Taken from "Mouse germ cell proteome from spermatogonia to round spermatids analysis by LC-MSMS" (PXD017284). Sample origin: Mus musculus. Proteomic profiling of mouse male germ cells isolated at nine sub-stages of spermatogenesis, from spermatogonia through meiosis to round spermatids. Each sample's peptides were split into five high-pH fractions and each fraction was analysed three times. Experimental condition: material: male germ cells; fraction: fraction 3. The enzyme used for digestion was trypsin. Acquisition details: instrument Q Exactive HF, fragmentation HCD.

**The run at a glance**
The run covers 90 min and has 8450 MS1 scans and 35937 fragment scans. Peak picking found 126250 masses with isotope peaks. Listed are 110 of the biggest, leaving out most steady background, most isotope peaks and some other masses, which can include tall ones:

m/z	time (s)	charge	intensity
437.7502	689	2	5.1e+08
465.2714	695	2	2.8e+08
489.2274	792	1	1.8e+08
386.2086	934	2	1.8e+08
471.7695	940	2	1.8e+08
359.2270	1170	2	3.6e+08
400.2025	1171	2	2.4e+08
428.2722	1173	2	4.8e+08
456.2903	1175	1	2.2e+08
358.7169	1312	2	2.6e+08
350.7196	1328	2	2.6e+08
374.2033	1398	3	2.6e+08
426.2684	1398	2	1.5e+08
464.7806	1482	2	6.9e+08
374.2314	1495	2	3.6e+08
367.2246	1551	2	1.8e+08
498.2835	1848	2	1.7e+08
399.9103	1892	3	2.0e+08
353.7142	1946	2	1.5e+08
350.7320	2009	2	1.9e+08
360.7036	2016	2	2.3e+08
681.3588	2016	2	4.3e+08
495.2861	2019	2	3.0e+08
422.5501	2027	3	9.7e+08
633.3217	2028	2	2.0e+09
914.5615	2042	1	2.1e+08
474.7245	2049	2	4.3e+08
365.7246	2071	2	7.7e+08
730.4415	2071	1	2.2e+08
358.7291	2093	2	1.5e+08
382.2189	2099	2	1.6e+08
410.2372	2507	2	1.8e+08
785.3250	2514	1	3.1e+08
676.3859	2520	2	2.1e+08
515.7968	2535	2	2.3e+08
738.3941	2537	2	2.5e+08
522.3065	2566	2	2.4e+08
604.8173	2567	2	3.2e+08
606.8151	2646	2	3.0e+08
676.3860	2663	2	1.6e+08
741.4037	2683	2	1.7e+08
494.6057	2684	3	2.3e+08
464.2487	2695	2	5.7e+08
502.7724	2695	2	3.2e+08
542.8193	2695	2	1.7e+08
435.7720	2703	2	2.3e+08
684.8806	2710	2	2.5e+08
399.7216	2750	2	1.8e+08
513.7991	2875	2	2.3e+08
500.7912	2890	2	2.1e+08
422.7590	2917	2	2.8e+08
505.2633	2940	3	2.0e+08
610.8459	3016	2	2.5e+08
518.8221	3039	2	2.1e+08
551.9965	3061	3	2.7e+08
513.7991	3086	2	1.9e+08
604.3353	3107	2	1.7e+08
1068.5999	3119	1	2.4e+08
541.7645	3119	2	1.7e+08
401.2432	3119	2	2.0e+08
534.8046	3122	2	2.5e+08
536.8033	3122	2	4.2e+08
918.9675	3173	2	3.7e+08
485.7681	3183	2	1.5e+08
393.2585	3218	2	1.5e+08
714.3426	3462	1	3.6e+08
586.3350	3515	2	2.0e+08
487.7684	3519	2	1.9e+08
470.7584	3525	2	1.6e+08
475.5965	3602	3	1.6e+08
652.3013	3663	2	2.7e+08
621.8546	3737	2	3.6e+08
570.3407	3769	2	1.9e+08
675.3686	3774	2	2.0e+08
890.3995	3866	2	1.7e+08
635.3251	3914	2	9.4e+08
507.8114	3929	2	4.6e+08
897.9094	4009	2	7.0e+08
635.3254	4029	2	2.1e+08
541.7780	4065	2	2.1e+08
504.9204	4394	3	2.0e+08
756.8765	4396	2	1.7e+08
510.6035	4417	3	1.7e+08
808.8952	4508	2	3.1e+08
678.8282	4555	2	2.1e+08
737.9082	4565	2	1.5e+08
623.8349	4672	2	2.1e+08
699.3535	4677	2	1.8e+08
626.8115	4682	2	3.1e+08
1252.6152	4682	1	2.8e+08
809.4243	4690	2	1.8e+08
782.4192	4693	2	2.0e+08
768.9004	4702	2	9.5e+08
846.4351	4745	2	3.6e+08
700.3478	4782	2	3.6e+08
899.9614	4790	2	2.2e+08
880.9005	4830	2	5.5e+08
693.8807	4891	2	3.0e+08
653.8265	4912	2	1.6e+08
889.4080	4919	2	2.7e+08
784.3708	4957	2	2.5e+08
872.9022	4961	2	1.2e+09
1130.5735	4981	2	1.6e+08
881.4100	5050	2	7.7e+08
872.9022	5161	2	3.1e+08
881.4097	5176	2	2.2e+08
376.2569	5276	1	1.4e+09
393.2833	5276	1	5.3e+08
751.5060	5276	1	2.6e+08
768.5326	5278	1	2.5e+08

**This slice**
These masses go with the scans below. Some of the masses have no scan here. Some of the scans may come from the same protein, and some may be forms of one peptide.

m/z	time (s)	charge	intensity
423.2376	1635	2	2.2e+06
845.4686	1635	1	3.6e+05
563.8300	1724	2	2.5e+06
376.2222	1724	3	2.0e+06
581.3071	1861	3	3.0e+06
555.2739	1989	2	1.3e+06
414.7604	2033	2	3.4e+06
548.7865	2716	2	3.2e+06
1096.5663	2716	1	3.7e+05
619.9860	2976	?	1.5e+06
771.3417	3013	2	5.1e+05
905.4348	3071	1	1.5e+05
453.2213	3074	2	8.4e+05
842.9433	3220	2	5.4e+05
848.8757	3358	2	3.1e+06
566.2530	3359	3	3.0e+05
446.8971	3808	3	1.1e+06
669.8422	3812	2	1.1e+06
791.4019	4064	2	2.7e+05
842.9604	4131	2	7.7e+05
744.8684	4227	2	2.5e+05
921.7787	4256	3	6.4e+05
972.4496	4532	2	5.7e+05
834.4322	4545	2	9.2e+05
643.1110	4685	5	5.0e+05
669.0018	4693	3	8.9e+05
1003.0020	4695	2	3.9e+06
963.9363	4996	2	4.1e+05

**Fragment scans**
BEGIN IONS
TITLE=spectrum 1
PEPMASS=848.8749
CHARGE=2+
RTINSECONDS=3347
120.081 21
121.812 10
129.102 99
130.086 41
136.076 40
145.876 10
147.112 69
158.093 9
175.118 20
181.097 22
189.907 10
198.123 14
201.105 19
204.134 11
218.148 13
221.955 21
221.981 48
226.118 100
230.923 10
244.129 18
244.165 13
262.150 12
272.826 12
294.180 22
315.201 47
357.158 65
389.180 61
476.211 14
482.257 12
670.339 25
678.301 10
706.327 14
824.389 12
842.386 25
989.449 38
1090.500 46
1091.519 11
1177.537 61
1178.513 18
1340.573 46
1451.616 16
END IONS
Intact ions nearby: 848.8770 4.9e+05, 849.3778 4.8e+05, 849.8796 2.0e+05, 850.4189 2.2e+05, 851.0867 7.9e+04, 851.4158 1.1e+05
Hits:
* MPQYSTFGDSTSTFK (0.99)
Source protein: Probable helicase senataxin (Setx, A2AKX3)
Ions assigned: 147.112 is y(1); 294.180 is y(2); 482.257 is y(4); 670.339 is y(6); 842.386 is y(8); 989.449 is y(9); 1090.500 is y(10); 1177.537 is y(11); 357.158 is b(3); 129.102 is y(1)-H2O; 130.086 is y(1)-NH3; 1451.616 is y(13)-NH3; 201.105 is a(2); 198.123 is int PQ-CO; 226.118 is int PQ; 389.180 is int PQY; 476.211 is int PQYS; 120.081 is imm(F); 136.076 is imm(Y)

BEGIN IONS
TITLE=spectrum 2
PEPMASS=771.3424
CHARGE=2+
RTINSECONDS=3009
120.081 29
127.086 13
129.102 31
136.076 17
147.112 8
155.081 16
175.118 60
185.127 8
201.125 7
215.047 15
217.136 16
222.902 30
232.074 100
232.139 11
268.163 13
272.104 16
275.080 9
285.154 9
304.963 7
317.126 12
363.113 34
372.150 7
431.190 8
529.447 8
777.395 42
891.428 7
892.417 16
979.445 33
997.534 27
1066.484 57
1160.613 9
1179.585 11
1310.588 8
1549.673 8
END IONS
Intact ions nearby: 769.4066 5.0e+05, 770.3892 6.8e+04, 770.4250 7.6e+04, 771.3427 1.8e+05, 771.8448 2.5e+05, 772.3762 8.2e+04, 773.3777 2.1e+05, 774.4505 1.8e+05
Hits:
* AC[Carbamidomethyl]MLSSN[Deamidated]GFQNVGR (0.99)
Source protein: Histone-lysine N-methyltransferase SETD2 (Setd2, E9Q5F9)
Ions assigned: 175.118 is y(1); 232.139 is y(2); 777.395 is y(7); 892.417 is y(8); 979.445 is y(9); 1066.484 is y(10); 1179.585 is y(11); 1310.588 is y(12); 232.074 is b(2); 363.113 is b(3); 120.081 is imm(F)

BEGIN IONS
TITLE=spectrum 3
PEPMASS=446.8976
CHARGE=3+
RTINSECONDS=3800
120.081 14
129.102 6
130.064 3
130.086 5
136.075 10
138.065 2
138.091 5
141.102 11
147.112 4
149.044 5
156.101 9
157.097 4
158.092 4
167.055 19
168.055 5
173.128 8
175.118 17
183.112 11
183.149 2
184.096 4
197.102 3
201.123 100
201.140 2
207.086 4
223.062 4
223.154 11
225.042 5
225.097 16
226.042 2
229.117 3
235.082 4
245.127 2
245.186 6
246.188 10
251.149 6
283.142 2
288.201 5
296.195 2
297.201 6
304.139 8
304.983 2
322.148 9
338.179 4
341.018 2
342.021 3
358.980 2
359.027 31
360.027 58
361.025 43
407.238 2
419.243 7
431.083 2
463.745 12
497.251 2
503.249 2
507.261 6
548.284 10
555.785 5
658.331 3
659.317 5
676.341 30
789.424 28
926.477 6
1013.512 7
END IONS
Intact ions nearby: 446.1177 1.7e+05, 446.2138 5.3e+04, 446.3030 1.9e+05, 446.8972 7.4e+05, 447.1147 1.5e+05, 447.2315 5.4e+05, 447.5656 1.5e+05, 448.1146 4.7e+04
Hits:
* DLPSHIQEMLR (0.99)
Source protein: Probable helicase senataxin (Setx, A2AKX3)
Ions assigned: 175.118 is y(1); 288.201 is y(2); 419.243 is y(3); 548.284 is y(4); 676.341 is y(5); 789.424 is y(6); 926.477 is y(7); 463.745 is y(7)^2+; 1013.512 is y(8); 507.261 is y(8)^2+; 555.785 is y(9)^2+; 229.117 is b(2); 158.092 is y(1)-NH3; 658.331 is y(5)-H2O; 659.317 is y(5)-NH3; 201.123 is a(2); 304.139 is int PSH-H2O; 322.148 is int PSH; 338.179 is int SHI

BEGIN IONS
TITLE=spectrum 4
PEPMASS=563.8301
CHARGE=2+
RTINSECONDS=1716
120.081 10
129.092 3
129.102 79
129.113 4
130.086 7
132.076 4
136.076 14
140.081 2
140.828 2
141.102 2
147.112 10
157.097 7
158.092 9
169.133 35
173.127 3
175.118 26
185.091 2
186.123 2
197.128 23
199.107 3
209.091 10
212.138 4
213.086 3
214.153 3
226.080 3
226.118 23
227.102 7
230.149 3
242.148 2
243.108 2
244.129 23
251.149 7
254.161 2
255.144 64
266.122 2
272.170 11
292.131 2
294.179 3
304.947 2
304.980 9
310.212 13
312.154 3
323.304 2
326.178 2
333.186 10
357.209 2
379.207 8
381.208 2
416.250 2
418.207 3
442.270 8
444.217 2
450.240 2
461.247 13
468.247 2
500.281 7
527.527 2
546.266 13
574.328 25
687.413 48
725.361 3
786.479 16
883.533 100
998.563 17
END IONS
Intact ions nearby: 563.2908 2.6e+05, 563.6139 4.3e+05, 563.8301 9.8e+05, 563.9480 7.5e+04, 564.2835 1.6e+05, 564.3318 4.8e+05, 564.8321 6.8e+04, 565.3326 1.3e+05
Hits:
* KDPVLLQGTR (0.99)
Source protein: Lysine-specific demethylase 3B (Kdm3b, Q6ZPY7)
Ions assigned: 175.118 is y(1); 333.186 is y(3); 461.247 is y(4); 574.328 is y(5); 687.413 is y(6); 786.479 is y(7); 883.533 is y(8); 442.270 is y(8)^2+; 998.563 is y(9); 244.129 is b(2); 158.092 is y(1)-NH3; 444.217 is y(4)-NH3; 226.118 is b(2)-H2O; 227.102 is b(2)-NH3; 169.133 is int PV-CO; 185.091 is int DP-CO; 197.128 is int PV; 213.086 is int DP; 214.153 is int LQ-CO; 242.148 is int LQ; 310.212 is int PVL; 312.154 is int DPV; 129.113 is imm(R)

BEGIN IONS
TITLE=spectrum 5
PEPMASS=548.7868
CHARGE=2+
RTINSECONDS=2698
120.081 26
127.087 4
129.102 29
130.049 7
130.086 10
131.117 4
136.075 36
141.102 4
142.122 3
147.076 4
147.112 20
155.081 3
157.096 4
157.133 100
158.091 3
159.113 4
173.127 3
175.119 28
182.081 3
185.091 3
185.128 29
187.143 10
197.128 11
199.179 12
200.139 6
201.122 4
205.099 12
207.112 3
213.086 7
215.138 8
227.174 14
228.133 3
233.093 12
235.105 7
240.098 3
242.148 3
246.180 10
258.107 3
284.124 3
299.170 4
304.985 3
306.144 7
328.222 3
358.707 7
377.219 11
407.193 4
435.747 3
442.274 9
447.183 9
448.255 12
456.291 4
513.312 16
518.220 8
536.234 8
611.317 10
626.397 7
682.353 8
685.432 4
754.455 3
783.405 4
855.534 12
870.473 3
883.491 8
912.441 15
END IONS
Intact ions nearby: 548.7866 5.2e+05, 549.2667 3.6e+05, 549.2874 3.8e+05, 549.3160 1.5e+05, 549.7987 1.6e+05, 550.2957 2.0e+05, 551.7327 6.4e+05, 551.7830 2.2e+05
Hits:
* AIETAYAMVK (0.99)
Source protein: Probable helicase senataxin (Setx, A2AKX3)
Ions assigned: 147.112 is y(1); 246.180 is y(2); 377.219 is y(3); 448.255 is y(4); 611.317 is y(5); 682.353 is y(6); 783.405 is y(7); 912.441 is y(8); 185.128 is b(2); 129.102 is y(1)-H2O; 130.086 is y(1)-NH3; 157.133 is a(2); 207.112 is int AY-CO; 235.105 is int AY; 306.144 is int AYA; 407.193 is int TAYA; 136.075 is imm(Y)
Probably co-isolated: LTEQLAGPLR, charge 2, m/z 549.32; its peaks: 175.119 is y(1); 215.138 is b(2); 442.274 is y(4); 513.312 is y(5); 626.397 is y(6); 754.455 is y(7); 883.491 is y(8)

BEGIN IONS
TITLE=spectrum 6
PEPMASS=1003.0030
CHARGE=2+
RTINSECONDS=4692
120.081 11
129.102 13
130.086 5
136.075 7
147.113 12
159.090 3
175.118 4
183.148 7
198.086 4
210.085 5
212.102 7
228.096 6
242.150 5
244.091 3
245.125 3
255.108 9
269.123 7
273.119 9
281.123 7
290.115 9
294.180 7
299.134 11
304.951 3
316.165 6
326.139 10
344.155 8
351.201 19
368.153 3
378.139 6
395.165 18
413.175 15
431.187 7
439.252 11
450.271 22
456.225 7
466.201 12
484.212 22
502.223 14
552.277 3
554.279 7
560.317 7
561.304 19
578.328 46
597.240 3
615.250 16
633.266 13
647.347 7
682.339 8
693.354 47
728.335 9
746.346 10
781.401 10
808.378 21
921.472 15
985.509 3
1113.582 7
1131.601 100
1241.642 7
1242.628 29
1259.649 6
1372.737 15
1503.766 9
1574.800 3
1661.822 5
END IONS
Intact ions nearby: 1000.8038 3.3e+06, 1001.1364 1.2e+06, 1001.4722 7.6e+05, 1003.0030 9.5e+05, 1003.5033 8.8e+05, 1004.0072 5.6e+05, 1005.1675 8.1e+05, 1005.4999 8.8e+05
Hits:
* AGGSASAMLQPLLDN[Deamidated]QVGFK (0.99)
Source protein: Proteasome subunit beta type-1 (Psmb1, O09061)
Ions assigned: 147.113 is y(1); 294.180 is y(2); 351.201 is y(3); 450.271 is y(4); 578.328 is y(5); 693.354 is y(6); 808.378 is y(7); 921.472 is y(8); 1131.601 is y(10); 1259.649 is y(11); 1372.737 is y(12); 1503.766 is y(13); 1574.800 is y(14); 273.119 is b(4); 344.155 is b(5); 431.187 is b(6); 502.223 is b(7); 633.266 is b(8); 746.346 is b(9); 129.102 is y(1)-H2O; 130.086 is y(1)-NH3; 561.304 is y(5)-NH3; 1113.582 is y(10)-H2O; 1241.642 is y(11)-H2O; 1242.628 is y(11)-NH3; 255.108 is b(4)-H2O; 413.175 is b(6)-H2O; 484.212 is b(7)-H2O; 615.250 is b(8)-H2O; 728.335 is b(9)-H2O; 245.125 is a(4); 242.150 is int LQ; 244.091 is int N[Deamidated]Q; 290.115 is int SAM; 316.165 is int AML; 439.252 is int PLLD; 554.279 is int PLLDN[Deamidated]; 682.339 is int PLLDN[Deamidated]Q; 120.081 is imm(F)

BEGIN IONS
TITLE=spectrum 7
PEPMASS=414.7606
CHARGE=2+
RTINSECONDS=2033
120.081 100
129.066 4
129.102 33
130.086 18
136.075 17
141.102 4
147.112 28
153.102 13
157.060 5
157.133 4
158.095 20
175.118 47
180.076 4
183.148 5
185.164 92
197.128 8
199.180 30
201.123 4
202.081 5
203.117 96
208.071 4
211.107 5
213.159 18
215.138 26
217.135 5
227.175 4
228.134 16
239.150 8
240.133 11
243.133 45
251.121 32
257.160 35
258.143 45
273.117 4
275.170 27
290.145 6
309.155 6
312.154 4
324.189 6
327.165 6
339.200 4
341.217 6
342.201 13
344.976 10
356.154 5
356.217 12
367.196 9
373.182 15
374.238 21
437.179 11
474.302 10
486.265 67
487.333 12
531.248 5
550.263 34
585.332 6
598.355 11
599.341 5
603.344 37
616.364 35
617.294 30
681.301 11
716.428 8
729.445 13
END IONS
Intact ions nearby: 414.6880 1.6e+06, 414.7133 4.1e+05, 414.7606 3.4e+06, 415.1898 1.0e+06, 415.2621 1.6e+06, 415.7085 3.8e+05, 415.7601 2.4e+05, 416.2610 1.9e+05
Hits:
* VLELVQK (0.70)
* VIELVQK (0.30)
The I/L forms fit the peaks equally well.
Source protein: Polypeptide N-acetylgalactosaminyltransferase 1 (Galnt1, O08912) (or a close relative)
Ions assigned (top candidate): 147.112 is y(1); 275.170 is y(2); 374.238 is y(3); 616.364 is y(5); 729.445 is y(6); 213.159 is b(2); 342.201 is b(3); 129.102 is y(1)-H2O; 130.086 is y(1)-NH3; 257.160 is y(2)-H2O; 258.143 is y(2)-NH3; 598.355 is y(5)-H2O; 599.341 is y(5)-NH3; 324.189 is b(3)-H2O; 185.164 is a(2); 341.217 is int LVQ; 356.217 is int LEL

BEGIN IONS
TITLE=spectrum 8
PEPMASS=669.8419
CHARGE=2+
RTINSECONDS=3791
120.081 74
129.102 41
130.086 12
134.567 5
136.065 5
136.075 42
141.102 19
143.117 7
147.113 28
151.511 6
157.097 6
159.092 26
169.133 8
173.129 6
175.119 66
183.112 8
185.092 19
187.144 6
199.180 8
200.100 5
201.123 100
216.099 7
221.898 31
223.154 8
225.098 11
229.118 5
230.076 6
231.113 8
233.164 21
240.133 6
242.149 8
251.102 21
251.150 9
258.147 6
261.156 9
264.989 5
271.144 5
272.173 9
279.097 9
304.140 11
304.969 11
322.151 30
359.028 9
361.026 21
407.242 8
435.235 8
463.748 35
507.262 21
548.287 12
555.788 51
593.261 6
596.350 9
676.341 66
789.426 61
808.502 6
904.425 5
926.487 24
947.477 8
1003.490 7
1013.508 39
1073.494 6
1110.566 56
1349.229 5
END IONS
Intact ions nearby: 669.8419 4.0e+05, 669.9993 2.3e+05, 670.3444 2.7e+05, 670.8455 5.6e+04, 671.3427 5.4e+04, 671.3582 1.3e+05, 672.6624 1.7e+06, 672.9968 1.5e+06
Same neutral mass as scan 3, in a different charge state and at about the same time. The peaks in common include scan 3's y(4), y(5), y(6), y(7), y(7)^2+, y(8), y(8)^2+ and y(9)^2+.
Hits:
* DLPSHIQEMLR (0.99)
Source protein: Probable helicase senataxin (Setx, A2AKX3)
Ions assigned: 175.119 is y(1); 548.287 is y(4); 676.341 is y(5); 789.426 is y(6); 926.487 is y(7); 463.748 is y(7)^2+; 1013.508 is y(8); 507.262 is y(8)^2+; 1110.566 is y(9); 555.788 is y(9)^2+; 229.118 is b(2); 201.123 is a(2); 157.097 is int PS-CO; 185.092 is int PS; 223.154 is int HI-CO; 225.098 is int SH; 242.149 is int IQ; 251.150 is int HI; 304.140 is int PSH-H2O; 322.151 is int PSH; 435.235 is int LPSH

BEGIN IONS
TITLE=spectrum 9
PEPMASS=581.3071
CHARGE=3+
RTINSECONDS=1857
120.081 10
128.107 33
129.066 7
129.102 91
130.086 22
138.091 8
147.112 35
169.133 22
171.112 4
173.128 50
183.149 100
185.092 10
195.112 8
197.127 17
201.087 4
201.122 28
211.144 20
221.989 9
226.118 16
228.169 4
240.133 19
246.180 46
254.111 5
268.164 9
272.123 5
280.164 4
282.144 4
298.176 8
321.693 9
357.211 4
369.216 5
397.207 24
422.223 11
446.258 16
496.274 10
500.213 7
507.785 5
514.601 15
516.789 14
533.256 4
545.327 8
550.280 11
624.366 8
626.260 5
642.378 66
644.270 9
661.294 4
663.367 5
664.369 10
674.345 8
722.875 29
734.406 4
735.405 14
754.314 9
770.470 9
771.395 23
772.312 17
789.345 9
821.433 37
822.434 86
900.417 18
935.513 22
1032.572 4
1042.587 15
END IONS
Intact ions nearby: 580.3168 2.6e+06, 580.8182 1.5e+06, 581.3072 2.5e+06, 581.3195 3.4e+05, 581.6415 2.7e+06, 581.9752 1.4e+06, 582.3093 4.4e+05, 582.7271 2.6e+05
Hits:
* VTPPSSMGSQKPVAEVK (0.99)
Source protein: Probable helicase senataxin (Setx, A2AKX3)
Ions assigned: 147.112 is y(1); 246.180 is y(2); 446.258 is y(4); 545.327 is y(5); 642.378 is y(6); 321.693 is y(6)^2+; 770.470 is y(7); 1042.587 is y(10); 674.345 is y(13)^2+; 722.875 is y(14)^2+; 771.395 is y(15)^2+; 514.601 is y(15)^3+; 201.122 is b(2); 298.176 is b(3); 129.102 is y(1)-H2O; 130.086 is y(1)-NH3; 228.169 is y(2)-H2O; 357.211 is y(3)-H2O; 624.366 is y(6)-H2O; 280.164 is b(3)-H2O; 173.128 is a(2); 254.111 is int PSS-H2O; 268.164 is int PVA; 272.123 is int PSS; 282.144 is int PPS; 397.207 is int PVAE; 496.274 is int PVAEV; 500.213 is int PPSSM

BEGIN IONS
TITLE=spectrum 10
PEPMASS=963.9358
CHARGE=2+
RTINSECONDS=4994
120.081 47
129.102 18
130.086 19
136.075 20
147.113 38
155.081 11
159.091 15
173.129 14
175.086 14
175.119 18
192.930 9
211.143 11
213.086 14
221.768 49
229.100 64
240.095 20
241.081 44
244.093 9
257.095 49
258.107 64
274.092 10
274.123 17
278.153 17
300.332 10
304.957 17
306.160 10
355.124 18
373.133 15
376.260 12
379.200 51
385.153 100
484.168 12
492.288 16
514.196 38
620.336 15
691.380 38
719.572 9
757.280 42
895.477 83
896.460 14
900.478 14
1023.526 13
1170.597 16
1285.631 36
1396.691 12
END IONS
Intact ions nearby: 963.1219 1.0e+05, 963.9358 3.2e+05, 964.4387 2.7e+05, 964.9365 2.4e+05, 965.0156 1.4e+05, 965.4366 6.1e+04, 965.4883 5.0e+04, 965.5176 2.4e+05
Hits:
* C[Pyro-carbamidomethyl]IQEQDFQGFAQLTMK (0.75)
Source protein: Diphosphomevalonate decarboxylase (Mvd, Q99JF5), if the peptide is right
Ions assigned: 147.113 is y(1); 278.153 is y(2); 379.200 is y(3); 492.288 is y(4); 620.336 is y(5); 691.380 is y(6); 895.477 is y(8); 1023.526 is y(9); 1170.597 is y(10); 1285.631 is y(11); 257.095 is b(2); 385.153 is b(3); 514.196 is b(4); 757.280 is b(6); 129.102 is y(1)-H2O; 130.086 is y(1)-NH3; 229.100 is a(2); 240.095 is int QE-H2O; 244.093 is int QD; 258.107 is int QE; 355.124 is int EQD-H2O; 373.133 is int EQD; 120.081 is imm(F)

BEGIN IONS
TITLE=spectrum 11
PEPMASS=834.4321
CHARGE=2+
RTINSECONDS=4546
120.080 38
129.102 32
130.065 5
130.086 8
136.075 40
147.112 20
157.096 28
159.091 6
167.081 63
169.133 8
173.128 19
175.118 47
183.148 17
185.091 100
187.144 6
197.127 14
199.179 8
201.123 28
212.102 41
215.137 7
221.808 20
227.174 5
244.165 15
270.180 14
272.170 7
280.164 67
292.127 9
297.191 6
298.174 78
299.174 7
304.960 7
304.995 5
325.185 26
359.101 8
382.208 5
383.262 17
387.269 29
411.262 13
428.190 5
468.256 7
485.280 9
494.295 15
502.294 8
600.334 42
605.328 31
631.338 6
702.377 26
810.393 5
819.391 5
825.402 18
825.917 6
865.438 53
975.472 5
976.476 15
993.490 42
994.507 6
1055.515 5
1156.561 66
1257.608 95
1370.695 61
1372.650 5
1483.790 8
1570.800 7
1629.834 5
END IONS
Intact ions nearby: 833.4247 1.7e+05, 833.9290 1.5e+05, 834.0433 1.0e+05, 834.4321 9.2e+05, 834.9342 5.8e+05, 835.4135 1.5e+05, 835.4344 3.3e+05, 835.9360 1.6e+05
Hits:
* PSILTYQYAEDVIR (0.99)
Source protein: Haloacid dehalogenase-like hydrolase domain-containing 5 (Hdhd5, Q91WM2)
Ions assigned: 175.118 is y(1); 387.269 is y(3); 502.294 is y(4); 631.338 is y(5); 702.377 is y(6); 865.438 is y(7); 993.490 is y(8); 1156.561 is y(9); 1257.608 is y(10); 1370.695 is y(11); 1483.790 is y(12); 1570.800 is y(13); 185.091 is b(2); 298.174 is b(3); 411.262 is b(4); 975.472 is y(8)-H2O; 976.476 is y(8)-NH3; 167.081 is b(2)-H2O; 280.164 is b(3)-H2O; 494.295 is b(5)-H2O; 157.096 is a(2); 270.180 is a(3); 383.262 is a(4); 825.917 is prec-NH3^2+; 173.128 is int SI-CO; 187.144 is int LT-CO; 197.127 is int LT-H2O; 199.179 is int IL-CO; 201.123 is int SI; 215.137 is int LT; 227.174 is int IL; 292.127 is int YQ; 136.075 is imm(Y)

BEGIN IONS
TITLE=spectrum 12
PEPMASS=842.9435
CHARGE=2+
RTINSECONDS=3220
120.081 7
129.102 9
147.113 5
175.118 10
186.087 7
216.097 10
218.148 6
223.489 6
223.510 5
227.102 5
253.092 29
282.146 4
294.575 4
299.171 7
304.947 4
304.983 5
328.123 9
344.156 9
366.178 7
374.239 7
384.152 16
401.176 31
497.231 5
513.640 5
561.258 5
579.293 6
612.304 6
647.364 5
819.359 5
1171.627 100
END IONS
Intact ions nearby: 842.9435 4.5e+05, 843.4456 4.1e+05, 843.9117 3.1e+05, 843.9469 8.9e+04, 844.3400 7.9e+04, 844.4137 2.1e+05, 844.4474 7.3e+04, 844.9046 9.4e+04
Hits:
* TNQGIPELNASSVGVAK (0.99)
Source protein: Phosphorylase b kinase regulatory subunit alpha, liver isoform (Phka2, Q8BWJ3)
Ions assigned: 147.113 is y(1); 218.148 is y(2); 374.239 is y(4); 647.364 is y(7); 1171.627 is y(12); 216.097 is b(2); 344.156 is b(3); 401.176 is b(4); 129.102 is y(1)-H2O; 384.152 is b(4)-NH3; 497.231 is b(5)-NH3; 186.087 is int QG; 227.102 is int PE; 299.171 is int QGI

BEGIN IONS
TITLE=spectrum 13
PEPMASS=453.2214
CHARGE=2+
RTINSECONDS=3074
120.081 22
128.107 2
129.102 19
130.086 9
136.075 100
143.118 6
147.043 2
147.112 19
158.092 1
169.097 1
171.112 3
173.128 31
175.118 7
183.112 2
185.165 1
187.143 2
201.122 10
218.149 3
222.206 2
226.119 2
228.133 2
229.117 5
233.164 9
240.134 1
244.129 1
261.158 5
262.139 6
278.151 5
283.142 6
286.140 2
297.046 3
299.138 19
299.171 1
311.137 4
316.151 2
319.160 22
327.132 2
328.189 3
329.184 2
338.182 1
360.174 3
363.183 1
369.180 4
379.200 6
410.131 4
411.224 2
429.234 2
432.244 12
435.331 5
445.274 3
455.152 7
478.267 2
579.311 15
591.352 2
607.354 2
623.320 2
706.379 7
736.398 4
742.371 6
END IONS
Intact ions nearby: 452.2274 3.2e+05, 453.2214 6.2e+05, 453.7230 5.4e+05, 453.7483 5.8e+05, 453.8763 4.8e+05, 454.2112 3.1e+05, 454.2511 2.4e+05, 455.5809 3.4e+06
Hits:
* YYFLGDK (0.99)
Source protein: UDP-N-acetylglucosamine transferase subunit ALG13 (Alg13, Q9D8C3)
Ions assigned: 147.112 is y(1); 262.139 is y(2); 319.160 is y(3); 432.244 is y(4); 579.311 is y(5); 742.371 is y(6); 327.132 is b(2); 129.102 is y(1)-H2O; 130.086 is y(1)-NH3; 244.129 is y(2)-H2O; 299.138 is a(2); 143.118 is int LG-CO; 171.112 is int LG; 233.164 is int FL-CO; 261.158 is int FL; 283.142 is int YF-CO; 286.140 is int LGD; 311.137 is int YF; 120.081 is imm(F); 136.075 is imm(Y)
Probably co-isolated: SLDLVTMK, charge 2, m/z 453.75; its peaks: 201.122 is b(2); 278.151 is y(2); 316.151 is b(3); 379.200 is y(3); 429.234 is b(4); 478.267 is y(4); 591.352 is y(5); 706.379 is y(6)

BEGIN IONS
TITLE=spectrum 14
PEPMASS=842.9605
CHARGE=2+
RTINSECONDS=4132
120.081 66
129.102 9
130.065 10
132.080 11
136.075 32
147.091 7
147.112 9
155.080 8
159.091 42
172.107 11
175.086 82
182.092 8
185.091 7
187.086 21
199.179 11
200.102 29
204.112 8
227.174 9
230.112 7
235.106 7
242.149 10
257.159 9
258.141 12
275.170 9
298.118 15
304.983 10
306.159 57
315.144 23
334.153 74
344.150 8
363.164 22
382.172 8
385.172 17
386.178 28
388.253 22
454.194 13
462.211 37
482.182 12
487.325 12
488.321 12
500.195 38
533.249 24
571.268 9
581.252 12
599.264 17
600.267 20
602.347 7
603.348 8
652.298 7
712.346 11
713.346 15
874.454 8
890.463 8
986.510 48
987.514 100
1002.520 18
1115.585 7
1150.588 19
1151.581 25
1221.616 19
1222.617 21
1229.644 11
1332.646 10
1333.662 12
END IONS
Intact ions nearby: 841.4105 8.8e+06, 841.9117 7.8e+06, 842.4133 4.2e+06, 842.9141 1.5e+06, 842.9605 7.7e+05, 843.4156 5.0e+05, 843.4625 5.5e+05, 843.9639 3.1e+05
Hits:
* ILTQNIQEIQDTIR (0.90)
Source protein: LINE-1 retrotransposable element ORF1 protein (O08905)
Ions assigned: 874.454 is y(7); 1002.520 is y(8); 1115.585 is y(9); 1229.644 is y(10); 227.174 is b(2); 199.179 is a(2)

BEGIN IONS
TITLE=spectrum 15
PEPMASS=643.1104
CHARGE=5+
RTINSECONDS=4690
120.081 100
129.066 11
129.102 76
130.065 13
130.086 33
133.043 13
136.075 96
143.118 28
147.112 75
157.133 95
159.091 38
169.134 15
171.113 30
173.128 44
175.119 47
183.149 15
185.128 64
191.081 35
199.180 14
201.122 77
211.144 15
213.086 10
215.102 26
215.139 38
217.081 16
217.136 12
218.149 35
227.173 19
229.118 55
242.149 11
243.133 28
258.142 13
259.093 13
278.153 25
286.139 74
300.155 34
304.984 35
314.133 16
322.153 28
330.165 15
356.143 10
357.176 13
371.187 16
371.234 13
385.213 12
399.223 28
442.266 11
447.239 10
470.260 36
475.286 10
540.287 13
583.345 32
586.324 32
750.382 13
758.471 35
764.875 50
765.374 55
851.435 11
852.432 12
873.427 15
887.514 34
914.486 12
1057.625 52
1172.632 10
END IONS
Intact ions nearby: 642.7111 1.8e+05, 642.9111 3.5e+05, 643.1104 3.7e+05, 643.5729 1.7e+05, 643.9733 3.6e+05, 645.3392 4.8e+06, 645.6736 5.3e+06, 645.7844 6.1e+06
Hits:
* AIVDALPPPC[Carbamidomethyl]ESAC[Carbamidomethyl]SLPTDVDKWFHQQK as its M+2 isotope (0.90)
Source protein: Inorganic pyrophosphatase (Ppa1, Q9D819)
Ions assigned: 147.112 is y(1); 540.287 is y(4); 873.427 is y(6); 764.875 is y(12)^2+; 185.128 is b(2); 399.223 is b(4); 470.260 is b(5); 583.345 is b(6); 129.102 is y(1)-H2O; 130.086 is y(1)-NH3; 258.142 is y(2)-NH3; 157.133 is a(2); 442.266 is a(5); 286.139 is int VDA; 300.155 is int DAL; 314.133 is int PTD; 120.081 is imm(F); 133.043 is imm(C(cam)); 159.091 is imm(W); 765.374 is y(12)^2+ isotope

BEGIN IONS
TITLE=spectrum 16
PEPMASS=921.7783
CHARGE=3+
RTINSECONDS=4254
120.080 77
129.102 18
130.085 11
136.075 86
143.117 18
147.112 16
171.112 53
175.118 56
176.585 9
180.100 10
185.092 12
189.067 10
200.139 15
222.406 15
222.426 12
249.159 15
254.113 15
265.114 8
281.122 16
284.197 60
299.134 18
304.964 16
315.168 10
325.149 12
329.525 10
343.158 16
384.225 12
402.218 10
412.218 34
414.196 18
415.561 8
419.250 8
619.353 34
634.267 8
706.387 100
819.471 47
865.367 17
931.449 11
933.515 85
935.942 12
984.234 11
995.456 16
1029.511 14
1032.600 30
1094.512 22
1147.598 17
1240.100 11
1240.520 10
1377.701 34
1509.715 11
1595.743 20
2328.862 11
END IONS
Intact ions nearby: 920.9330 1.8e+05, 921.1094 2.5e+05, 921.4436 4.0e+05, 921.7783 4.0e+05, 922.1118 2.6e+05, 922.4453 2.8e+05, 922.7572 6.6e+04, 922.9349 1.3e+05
Hits:
* LGLYTNTEHHSMTEDVNLSTVMLR as its M+2 isotope (0.99)
Source protein: Nuclear pore complex protein Nup107 (Nup107, Q8BH74)
Ions assigned: 175.118 is y(1); 419.250 is y(3); 619.353 is y(5); 706.387 is y(6); 819.471 is y(7); 933.515 is y(8); 1032.600 is y(9); 1147.598 is y(10); 1377.701 is y(12); 171.112 is b(2); 284.197 is b(3); 1029.511 is b(9); 865.367 is b(15)^2+; 402.218 is y(3)-NH3; 143.117 is a(2); 315.168 is int NLS; 136.075 is imm(Y)

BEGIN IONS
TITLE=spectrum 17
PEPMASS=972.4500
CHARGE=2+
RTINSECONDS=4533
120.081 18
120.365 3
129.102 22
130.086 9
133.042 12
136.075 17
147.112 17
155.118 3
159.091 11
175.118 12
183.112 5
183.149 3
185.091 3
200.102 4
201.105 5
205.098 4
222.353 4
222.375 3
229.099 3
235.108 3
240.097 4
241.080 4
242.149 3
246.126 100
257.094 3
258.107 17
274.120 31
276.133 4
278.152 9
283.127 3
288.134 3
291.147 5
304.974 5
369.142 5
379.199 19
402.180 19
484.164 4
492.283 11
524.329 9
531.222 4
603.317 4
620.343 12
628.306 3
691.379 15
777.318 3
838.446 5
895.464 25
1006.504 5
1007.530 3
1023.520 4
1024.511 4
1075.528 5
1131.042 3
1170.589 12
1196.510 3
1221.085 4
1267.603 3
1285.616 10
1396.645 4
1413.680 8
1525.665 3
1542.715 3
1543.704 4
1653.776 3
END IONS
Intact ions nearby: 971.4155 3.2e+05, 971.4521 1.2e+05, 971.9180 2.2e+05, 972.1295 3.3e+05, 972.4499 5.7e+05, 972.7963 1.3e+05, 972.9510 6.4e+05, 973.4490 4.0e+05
Hits:
* C[Carbamidomethyl]IQEQDFQGFAQLTMK (0.99)
Source protein: Diphosphomevalonate decarboxylase (Mvd, Q99JF5)
Ions assigned: 147.112 is y(1); 278.152 is y(2); 379.199 is y(3); 492.283 is y(4); 620.343 is y(5); 691.379 is y(6); 838.446 is y(7); 895.464 is y(8); 1023.520 is y(9); 1170.589 is y(10); 1285.616 is y(11); 1413.680 is y(12); 1542.715 is y(13); 274.120 is b(2); 402.180 is b(3); 531.222 is b(4); 129.102 is y(1)-H2O; 130.086 is y(1)-NH3; 603.317 is y(5)-NH3; 1006.504 is y(9)-NH3; 1267.603 is y(11)-H2O; 1396.645 is y(12)-NH3; 133.042 is a(1); 246.126 is a(2); 200.102 is int AQ; 205.098 is int GF; 240.097 is int QE-H2O; 242.149 is int IQ; 258.107 is int QE; 276.133 is int FQ; 120.081 is imm(F)

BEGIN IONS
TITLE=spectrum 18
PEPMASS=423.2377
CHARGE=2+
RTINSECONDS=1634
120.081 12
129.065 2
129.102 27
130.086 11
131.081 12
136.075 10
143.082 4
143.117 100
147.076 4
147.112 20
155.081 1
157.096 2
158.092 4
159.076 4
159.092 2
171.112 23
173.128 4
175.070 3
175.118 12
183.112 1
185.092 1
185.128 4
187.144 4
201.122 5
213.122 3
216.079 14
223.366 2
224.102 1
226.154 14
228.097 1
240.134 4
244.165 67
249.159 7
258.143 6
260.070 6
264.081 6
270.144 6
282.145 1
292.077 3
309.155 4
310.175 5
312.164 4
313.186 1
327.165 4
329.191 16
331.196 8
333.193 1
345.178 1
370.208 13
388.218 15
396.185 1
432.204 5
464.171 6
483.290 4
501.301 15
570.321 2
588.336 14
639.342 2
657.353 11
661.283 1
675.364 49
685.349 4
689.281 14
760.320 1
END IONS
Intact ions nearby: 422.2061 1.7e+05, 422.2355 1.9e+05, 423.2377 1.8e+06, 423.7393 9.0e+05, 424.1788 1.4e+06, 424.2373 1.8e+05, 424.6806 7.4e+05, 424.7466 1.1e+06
Hits:
* GLSSLGSPK (0.99)
Source protein: Surfeit locus protein 6 (Surf6, P70279)
Ions assigned: 147.112 is y(1); 244.165 is y(2); 331.196 is y(3); 388.218 is y(4); 501.301 is y(5); 588.336 is y(6); 675.364 is y(7); 171.112 is b(2); 258.143 is b(3); 345.178 is b(4); 129.102 is y(1)-H2O; 130.086 is y(1)-NH3; 226.154 is y(2)-H2O; 313.186 is y(3)-H2O; 370.208 is y(4)-H2O; 483.290 is y(5)-H2O; 570.321 is y(6)-H2O; 657.353 is y(7)-H2O; 240.134 is b(3)-H2O; 327.165 is b(4)-H2O; 143.117 is a(2); 147.076 is int SS-CO; 157.096 is int SP-CO; 173.128 is int LS-CO; 175.070 is int SS; 183.112 is int LS-H2O; 185.092 is int SP; 201.122 is int LS

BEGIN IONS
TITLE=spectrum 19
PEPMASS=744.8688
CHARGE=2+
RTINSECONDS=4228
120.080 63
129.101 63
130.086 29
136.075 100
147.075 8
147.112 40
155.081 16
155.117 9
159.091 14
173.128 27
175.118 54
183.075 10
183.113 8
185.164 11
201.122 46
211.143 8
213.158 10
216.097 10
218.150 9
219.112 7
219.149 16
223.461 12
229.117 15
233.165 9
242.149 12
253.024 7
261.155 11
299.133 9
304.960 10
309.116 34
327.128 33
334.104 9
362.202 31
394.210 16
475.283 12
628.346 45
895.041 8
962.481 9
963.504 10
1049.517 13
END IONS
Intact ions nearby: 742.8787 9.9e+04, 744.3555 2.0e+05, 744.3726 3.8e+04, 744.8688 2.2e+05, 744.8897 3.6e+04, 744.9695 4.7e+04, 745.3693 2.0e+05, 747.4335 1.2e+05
Hits:
* [Gln->pyro-Glu]-QAGSISMDLQLTNK (0.99)
Source protein: AP-1 complex subunit beta-1 (Ap1b1, O35643)
Ions assigned: 147.112 is y(1); 261.155 is y(2); 362.202 is y(3); 475.283 is y(4); 962.481 is y(8); 1049.517 is y(9); 183.075 is b(2); 327.128 is b(4); 129.101 is y(1)-H2O; 130.086 is y(1)-NH3; 309.116 is b(4)-H2O; 155.081 is a(2); 299.133 is a(4); 216.097 is int AGS; 334.104 is int SMD

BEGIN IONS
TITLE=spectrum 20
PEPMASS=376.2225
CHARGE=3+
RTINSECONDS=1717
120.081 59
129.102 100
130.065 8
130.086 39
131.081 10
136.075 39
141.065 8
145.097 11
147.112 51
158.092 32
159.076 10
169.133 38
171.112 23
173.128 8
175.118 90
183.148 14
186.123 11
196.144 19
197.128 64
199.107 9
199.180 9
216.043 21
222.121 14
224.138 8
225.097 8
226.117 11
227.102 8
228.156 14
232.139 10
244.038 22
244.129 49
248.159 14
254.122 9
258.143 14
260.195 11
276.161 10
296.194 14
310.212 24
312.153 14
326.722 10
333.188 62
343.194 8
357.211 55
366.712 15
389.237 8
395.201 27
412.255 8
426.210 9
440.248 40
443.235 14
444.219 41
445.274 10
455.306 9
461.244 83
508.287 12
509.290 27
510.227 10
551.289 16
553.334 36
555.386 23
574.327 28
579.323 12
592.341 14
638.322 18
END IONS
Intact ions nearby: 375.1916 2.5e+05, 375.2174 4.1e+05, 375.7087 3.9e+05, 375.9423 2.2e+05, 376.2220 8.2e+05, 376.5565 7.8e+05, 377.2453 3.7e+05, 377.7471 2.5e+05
Same neutral mass as scan 4, at another charge and at about the same time. Recurring here: scan 4's b(2), y(1), y(3), y(4) and y(5).
Hits:
* KDPVLLQGTR (0.99)
Source protein: Lysine-specific demethylase 3B (Kdm3b, Q6ZPY7)
Ions assigned: 175.118 is y(1); 333.188 is y(3); 461.244 is y(4); 574.327 is y(5); 244.129 is b(2); 440.248 is b(4); 553.334 is b(5); 158.092 is y(1)-NH3; 443.235 is y(4)-H2O; 444.219 is y(4)-NH3; 222.121 is y(4)-H2O^2+; 226.117 is b(2)-H2O; 227.102 is b(2)-NH3; 412.255 is a(4); 310.212 is int PVL; 312.153 is int DPV

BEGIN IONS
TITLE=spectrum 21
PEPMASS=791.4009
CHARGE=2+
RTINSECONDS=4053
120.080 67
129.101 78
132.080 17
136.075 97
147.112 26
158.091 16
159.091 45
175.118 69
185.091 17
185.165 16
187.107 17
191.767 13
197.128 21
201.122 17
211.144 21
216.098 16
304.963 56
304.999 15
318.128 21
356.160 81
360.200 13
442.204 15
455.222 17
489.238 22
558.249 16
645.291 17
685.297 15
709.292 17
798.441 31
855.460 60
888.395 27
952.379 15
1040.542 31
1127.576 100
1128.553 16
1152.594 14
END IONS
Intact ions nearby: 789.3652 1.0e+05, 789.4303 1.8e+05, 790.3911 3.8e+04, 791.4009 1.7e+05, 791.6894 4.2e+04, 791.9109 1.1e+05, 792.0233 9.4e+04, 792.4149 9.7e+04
Hits:
* [Gln->pyro-Glu]-QMLVSGQGPLVENAR (0.99)
Source protein: Haloacid dehalogenase-like hydrolase domain-containing 5 (Hdhd5, Q91WM2)
Ions assigned: 175.118 is y(1); 360.200 is y(3); 489.238 is y(4); 798.441 is y(7); 855.460 is y(8); 1040.542 is y(10); 1127.576 is y(11); 356.160 is b(3); 455.222 is b(4); 158.091 is y(1)-NH3

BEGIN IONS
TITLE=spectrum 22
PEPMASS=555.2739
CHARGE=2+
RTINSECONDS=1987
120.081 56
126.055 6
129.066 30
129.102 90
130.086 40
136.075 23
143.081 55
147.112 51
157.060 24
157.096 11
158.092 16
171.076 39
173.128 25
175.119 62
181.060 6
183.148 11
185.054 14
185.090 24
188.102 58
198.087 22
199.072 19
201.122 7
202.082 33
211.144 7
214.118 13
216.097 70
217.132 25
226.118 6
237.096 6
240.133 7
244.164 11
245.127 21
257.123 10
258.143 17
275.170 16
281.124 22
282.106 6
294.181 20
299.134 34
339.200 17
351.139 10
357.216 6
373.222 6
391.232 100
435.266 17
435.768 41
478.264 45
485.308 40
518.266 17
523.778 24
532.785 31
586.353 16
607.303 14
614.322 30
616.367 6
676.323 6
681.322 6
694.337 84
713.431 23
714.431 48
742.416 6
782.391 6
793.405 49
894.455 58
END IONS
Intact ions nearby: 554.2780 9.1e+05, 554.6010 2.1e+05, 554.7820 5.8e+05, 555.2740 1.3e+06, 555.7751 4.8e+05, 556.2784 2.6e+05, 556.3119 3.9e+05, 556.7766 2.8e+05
Hits:
* NTTVSESPFK (0.99)
Source protein: Inorganic pyrophosphatase (Ppa1, Q9D819)
Ions assigned: 147.112 is y(1); 294.181 is y(2); 391.232 is y(3); 478.264 is y(4); 607.303 is y(5); 694.337 is y(6); 793.405 is y(7); 894.455 is y(8); 216.097 is b(2); 129.102 is y(1)-H2O; 130.086 is y(1)-NH3; 373.222 is y(3)-H2O; 676.323 is y(6)-H2O; 198.087 is b(2)-H2O; 199.072 is b(2)-NH3; 299.134 is b(3)-H2O; 188.102 is a(2); 157.096 is int SP-CO; 173.128 is int TV-CO; 185.090 is int SP; 201.122 is int TV; 217.132 is int PF-CO; 245.127 is int PF; 120.081 is imm(F)

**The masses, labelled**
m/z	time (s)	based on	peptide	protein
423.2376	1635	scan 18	GLSSLGSPK	Surf6
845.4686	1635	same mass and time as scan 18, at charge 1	GLSSLGSPK	Surf6
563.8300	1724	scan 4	KDPVLLQGTR	Kdm3b
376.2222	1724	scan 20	KDPVLLQGTR	Kdm3b
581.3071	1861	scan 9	VTPPSSMGSQKPVAEVK	Setx
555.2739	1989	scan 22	NTTVSESPFK	Ppa1
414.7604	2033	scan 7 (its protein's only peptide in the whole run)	VLELVQK (I or L uncertain)	Galnt1 (or a close relative) (rests on one peptide)
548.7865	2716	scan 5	AIETAYAMVK	Setx
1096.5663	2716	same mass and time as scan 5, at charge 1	AIETAYAMVK	Setx
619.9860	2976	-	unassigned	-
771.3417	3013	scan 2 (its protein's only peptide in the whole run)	AC[Carbamidomethyl]MLSSN[Deamidated]GFQNVGR	Setd2 (rests on one peptide)
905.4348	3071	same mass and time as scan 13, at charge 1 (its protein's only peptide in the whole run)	YYFLGDK	Alg13 (rests on one peptide)
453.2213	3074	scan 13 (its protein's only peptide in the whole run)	YYFLGDK	Alg13 (rests on one peptide)
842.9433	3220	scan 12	TNQGIPELNASSVGVAK	Phka2
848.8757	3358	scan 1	MPQYSTFGDSTSTFK	Setx
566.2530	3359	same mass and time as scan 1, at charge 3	MPQYSTFGDSTSTFK	Setx
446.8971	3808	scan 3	DLPSHIQEMLR	Setx
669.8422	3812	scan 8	DLPSHIQEMLR	Setx
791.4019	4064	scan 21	[Gln->pyro-Glu]-QMLVSGQGPLVENAR	Hdhd5
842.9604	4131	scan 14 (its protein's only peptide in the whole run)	ILTQNIQEIQDTIR	LINE-1 retrotransposable element ORF1 protein (O08905) (rests on one peptide)
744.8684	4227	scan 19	[Gln->pyro-Glu]-QAGSISMDLQLTNK	Ap1b1
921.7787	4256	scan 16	LGLYTNTEHHSMTEDVNLSTVMLR as its M+2 isotope	Nup107
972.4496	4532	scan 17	C[Carbamidomethyl]IQEQDFQGFAQLTMK	Mvd
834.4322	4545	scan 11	PSILTYQYAEDVIR	Hdhd5
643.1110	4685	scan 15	AIVDALPPPC[Carbamidomethyl]ESAC[Carbamidomethyl]SLPTDVDKWFHQQK as its M+2 isotope	Ppa1
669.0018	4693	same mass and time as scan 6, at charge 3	AGGSASAMLQPLLDN[Deamidated]QVGFK	Psmb1
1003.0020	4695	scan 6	AGGSASAMLQPLLDN[Deamidated]QVGFK	Psmb1
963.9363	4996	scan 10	C[Pyro-carbamidomethyl]IQEQDFQGFAQLTMK (uncertain)	Mvd, if the peptide is right

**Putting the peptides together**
- Scans 1, 3, 5, 8 and 9: 4 peptides of Probable helicase senataxin (Setx, A2AKX3). These scans cover residues 599-613, 1618-1634, 1917-1926 and 2048-2058 of its 2646 residues.
- Scans 11 and 21: 2 peptides of Haloacid dehalogenase-like hydrolase domain-containing 5 (Hdhd5, Q91WM2). These scans cover residues 133-147 and 279-292 of its 419 residues.
- Scans 15 and 22: 2 peptides of Inorganic pyrophosphatase (Ppa1, Q9D819). These scans cover residues 244-253 and 261-288 of its 289 residues.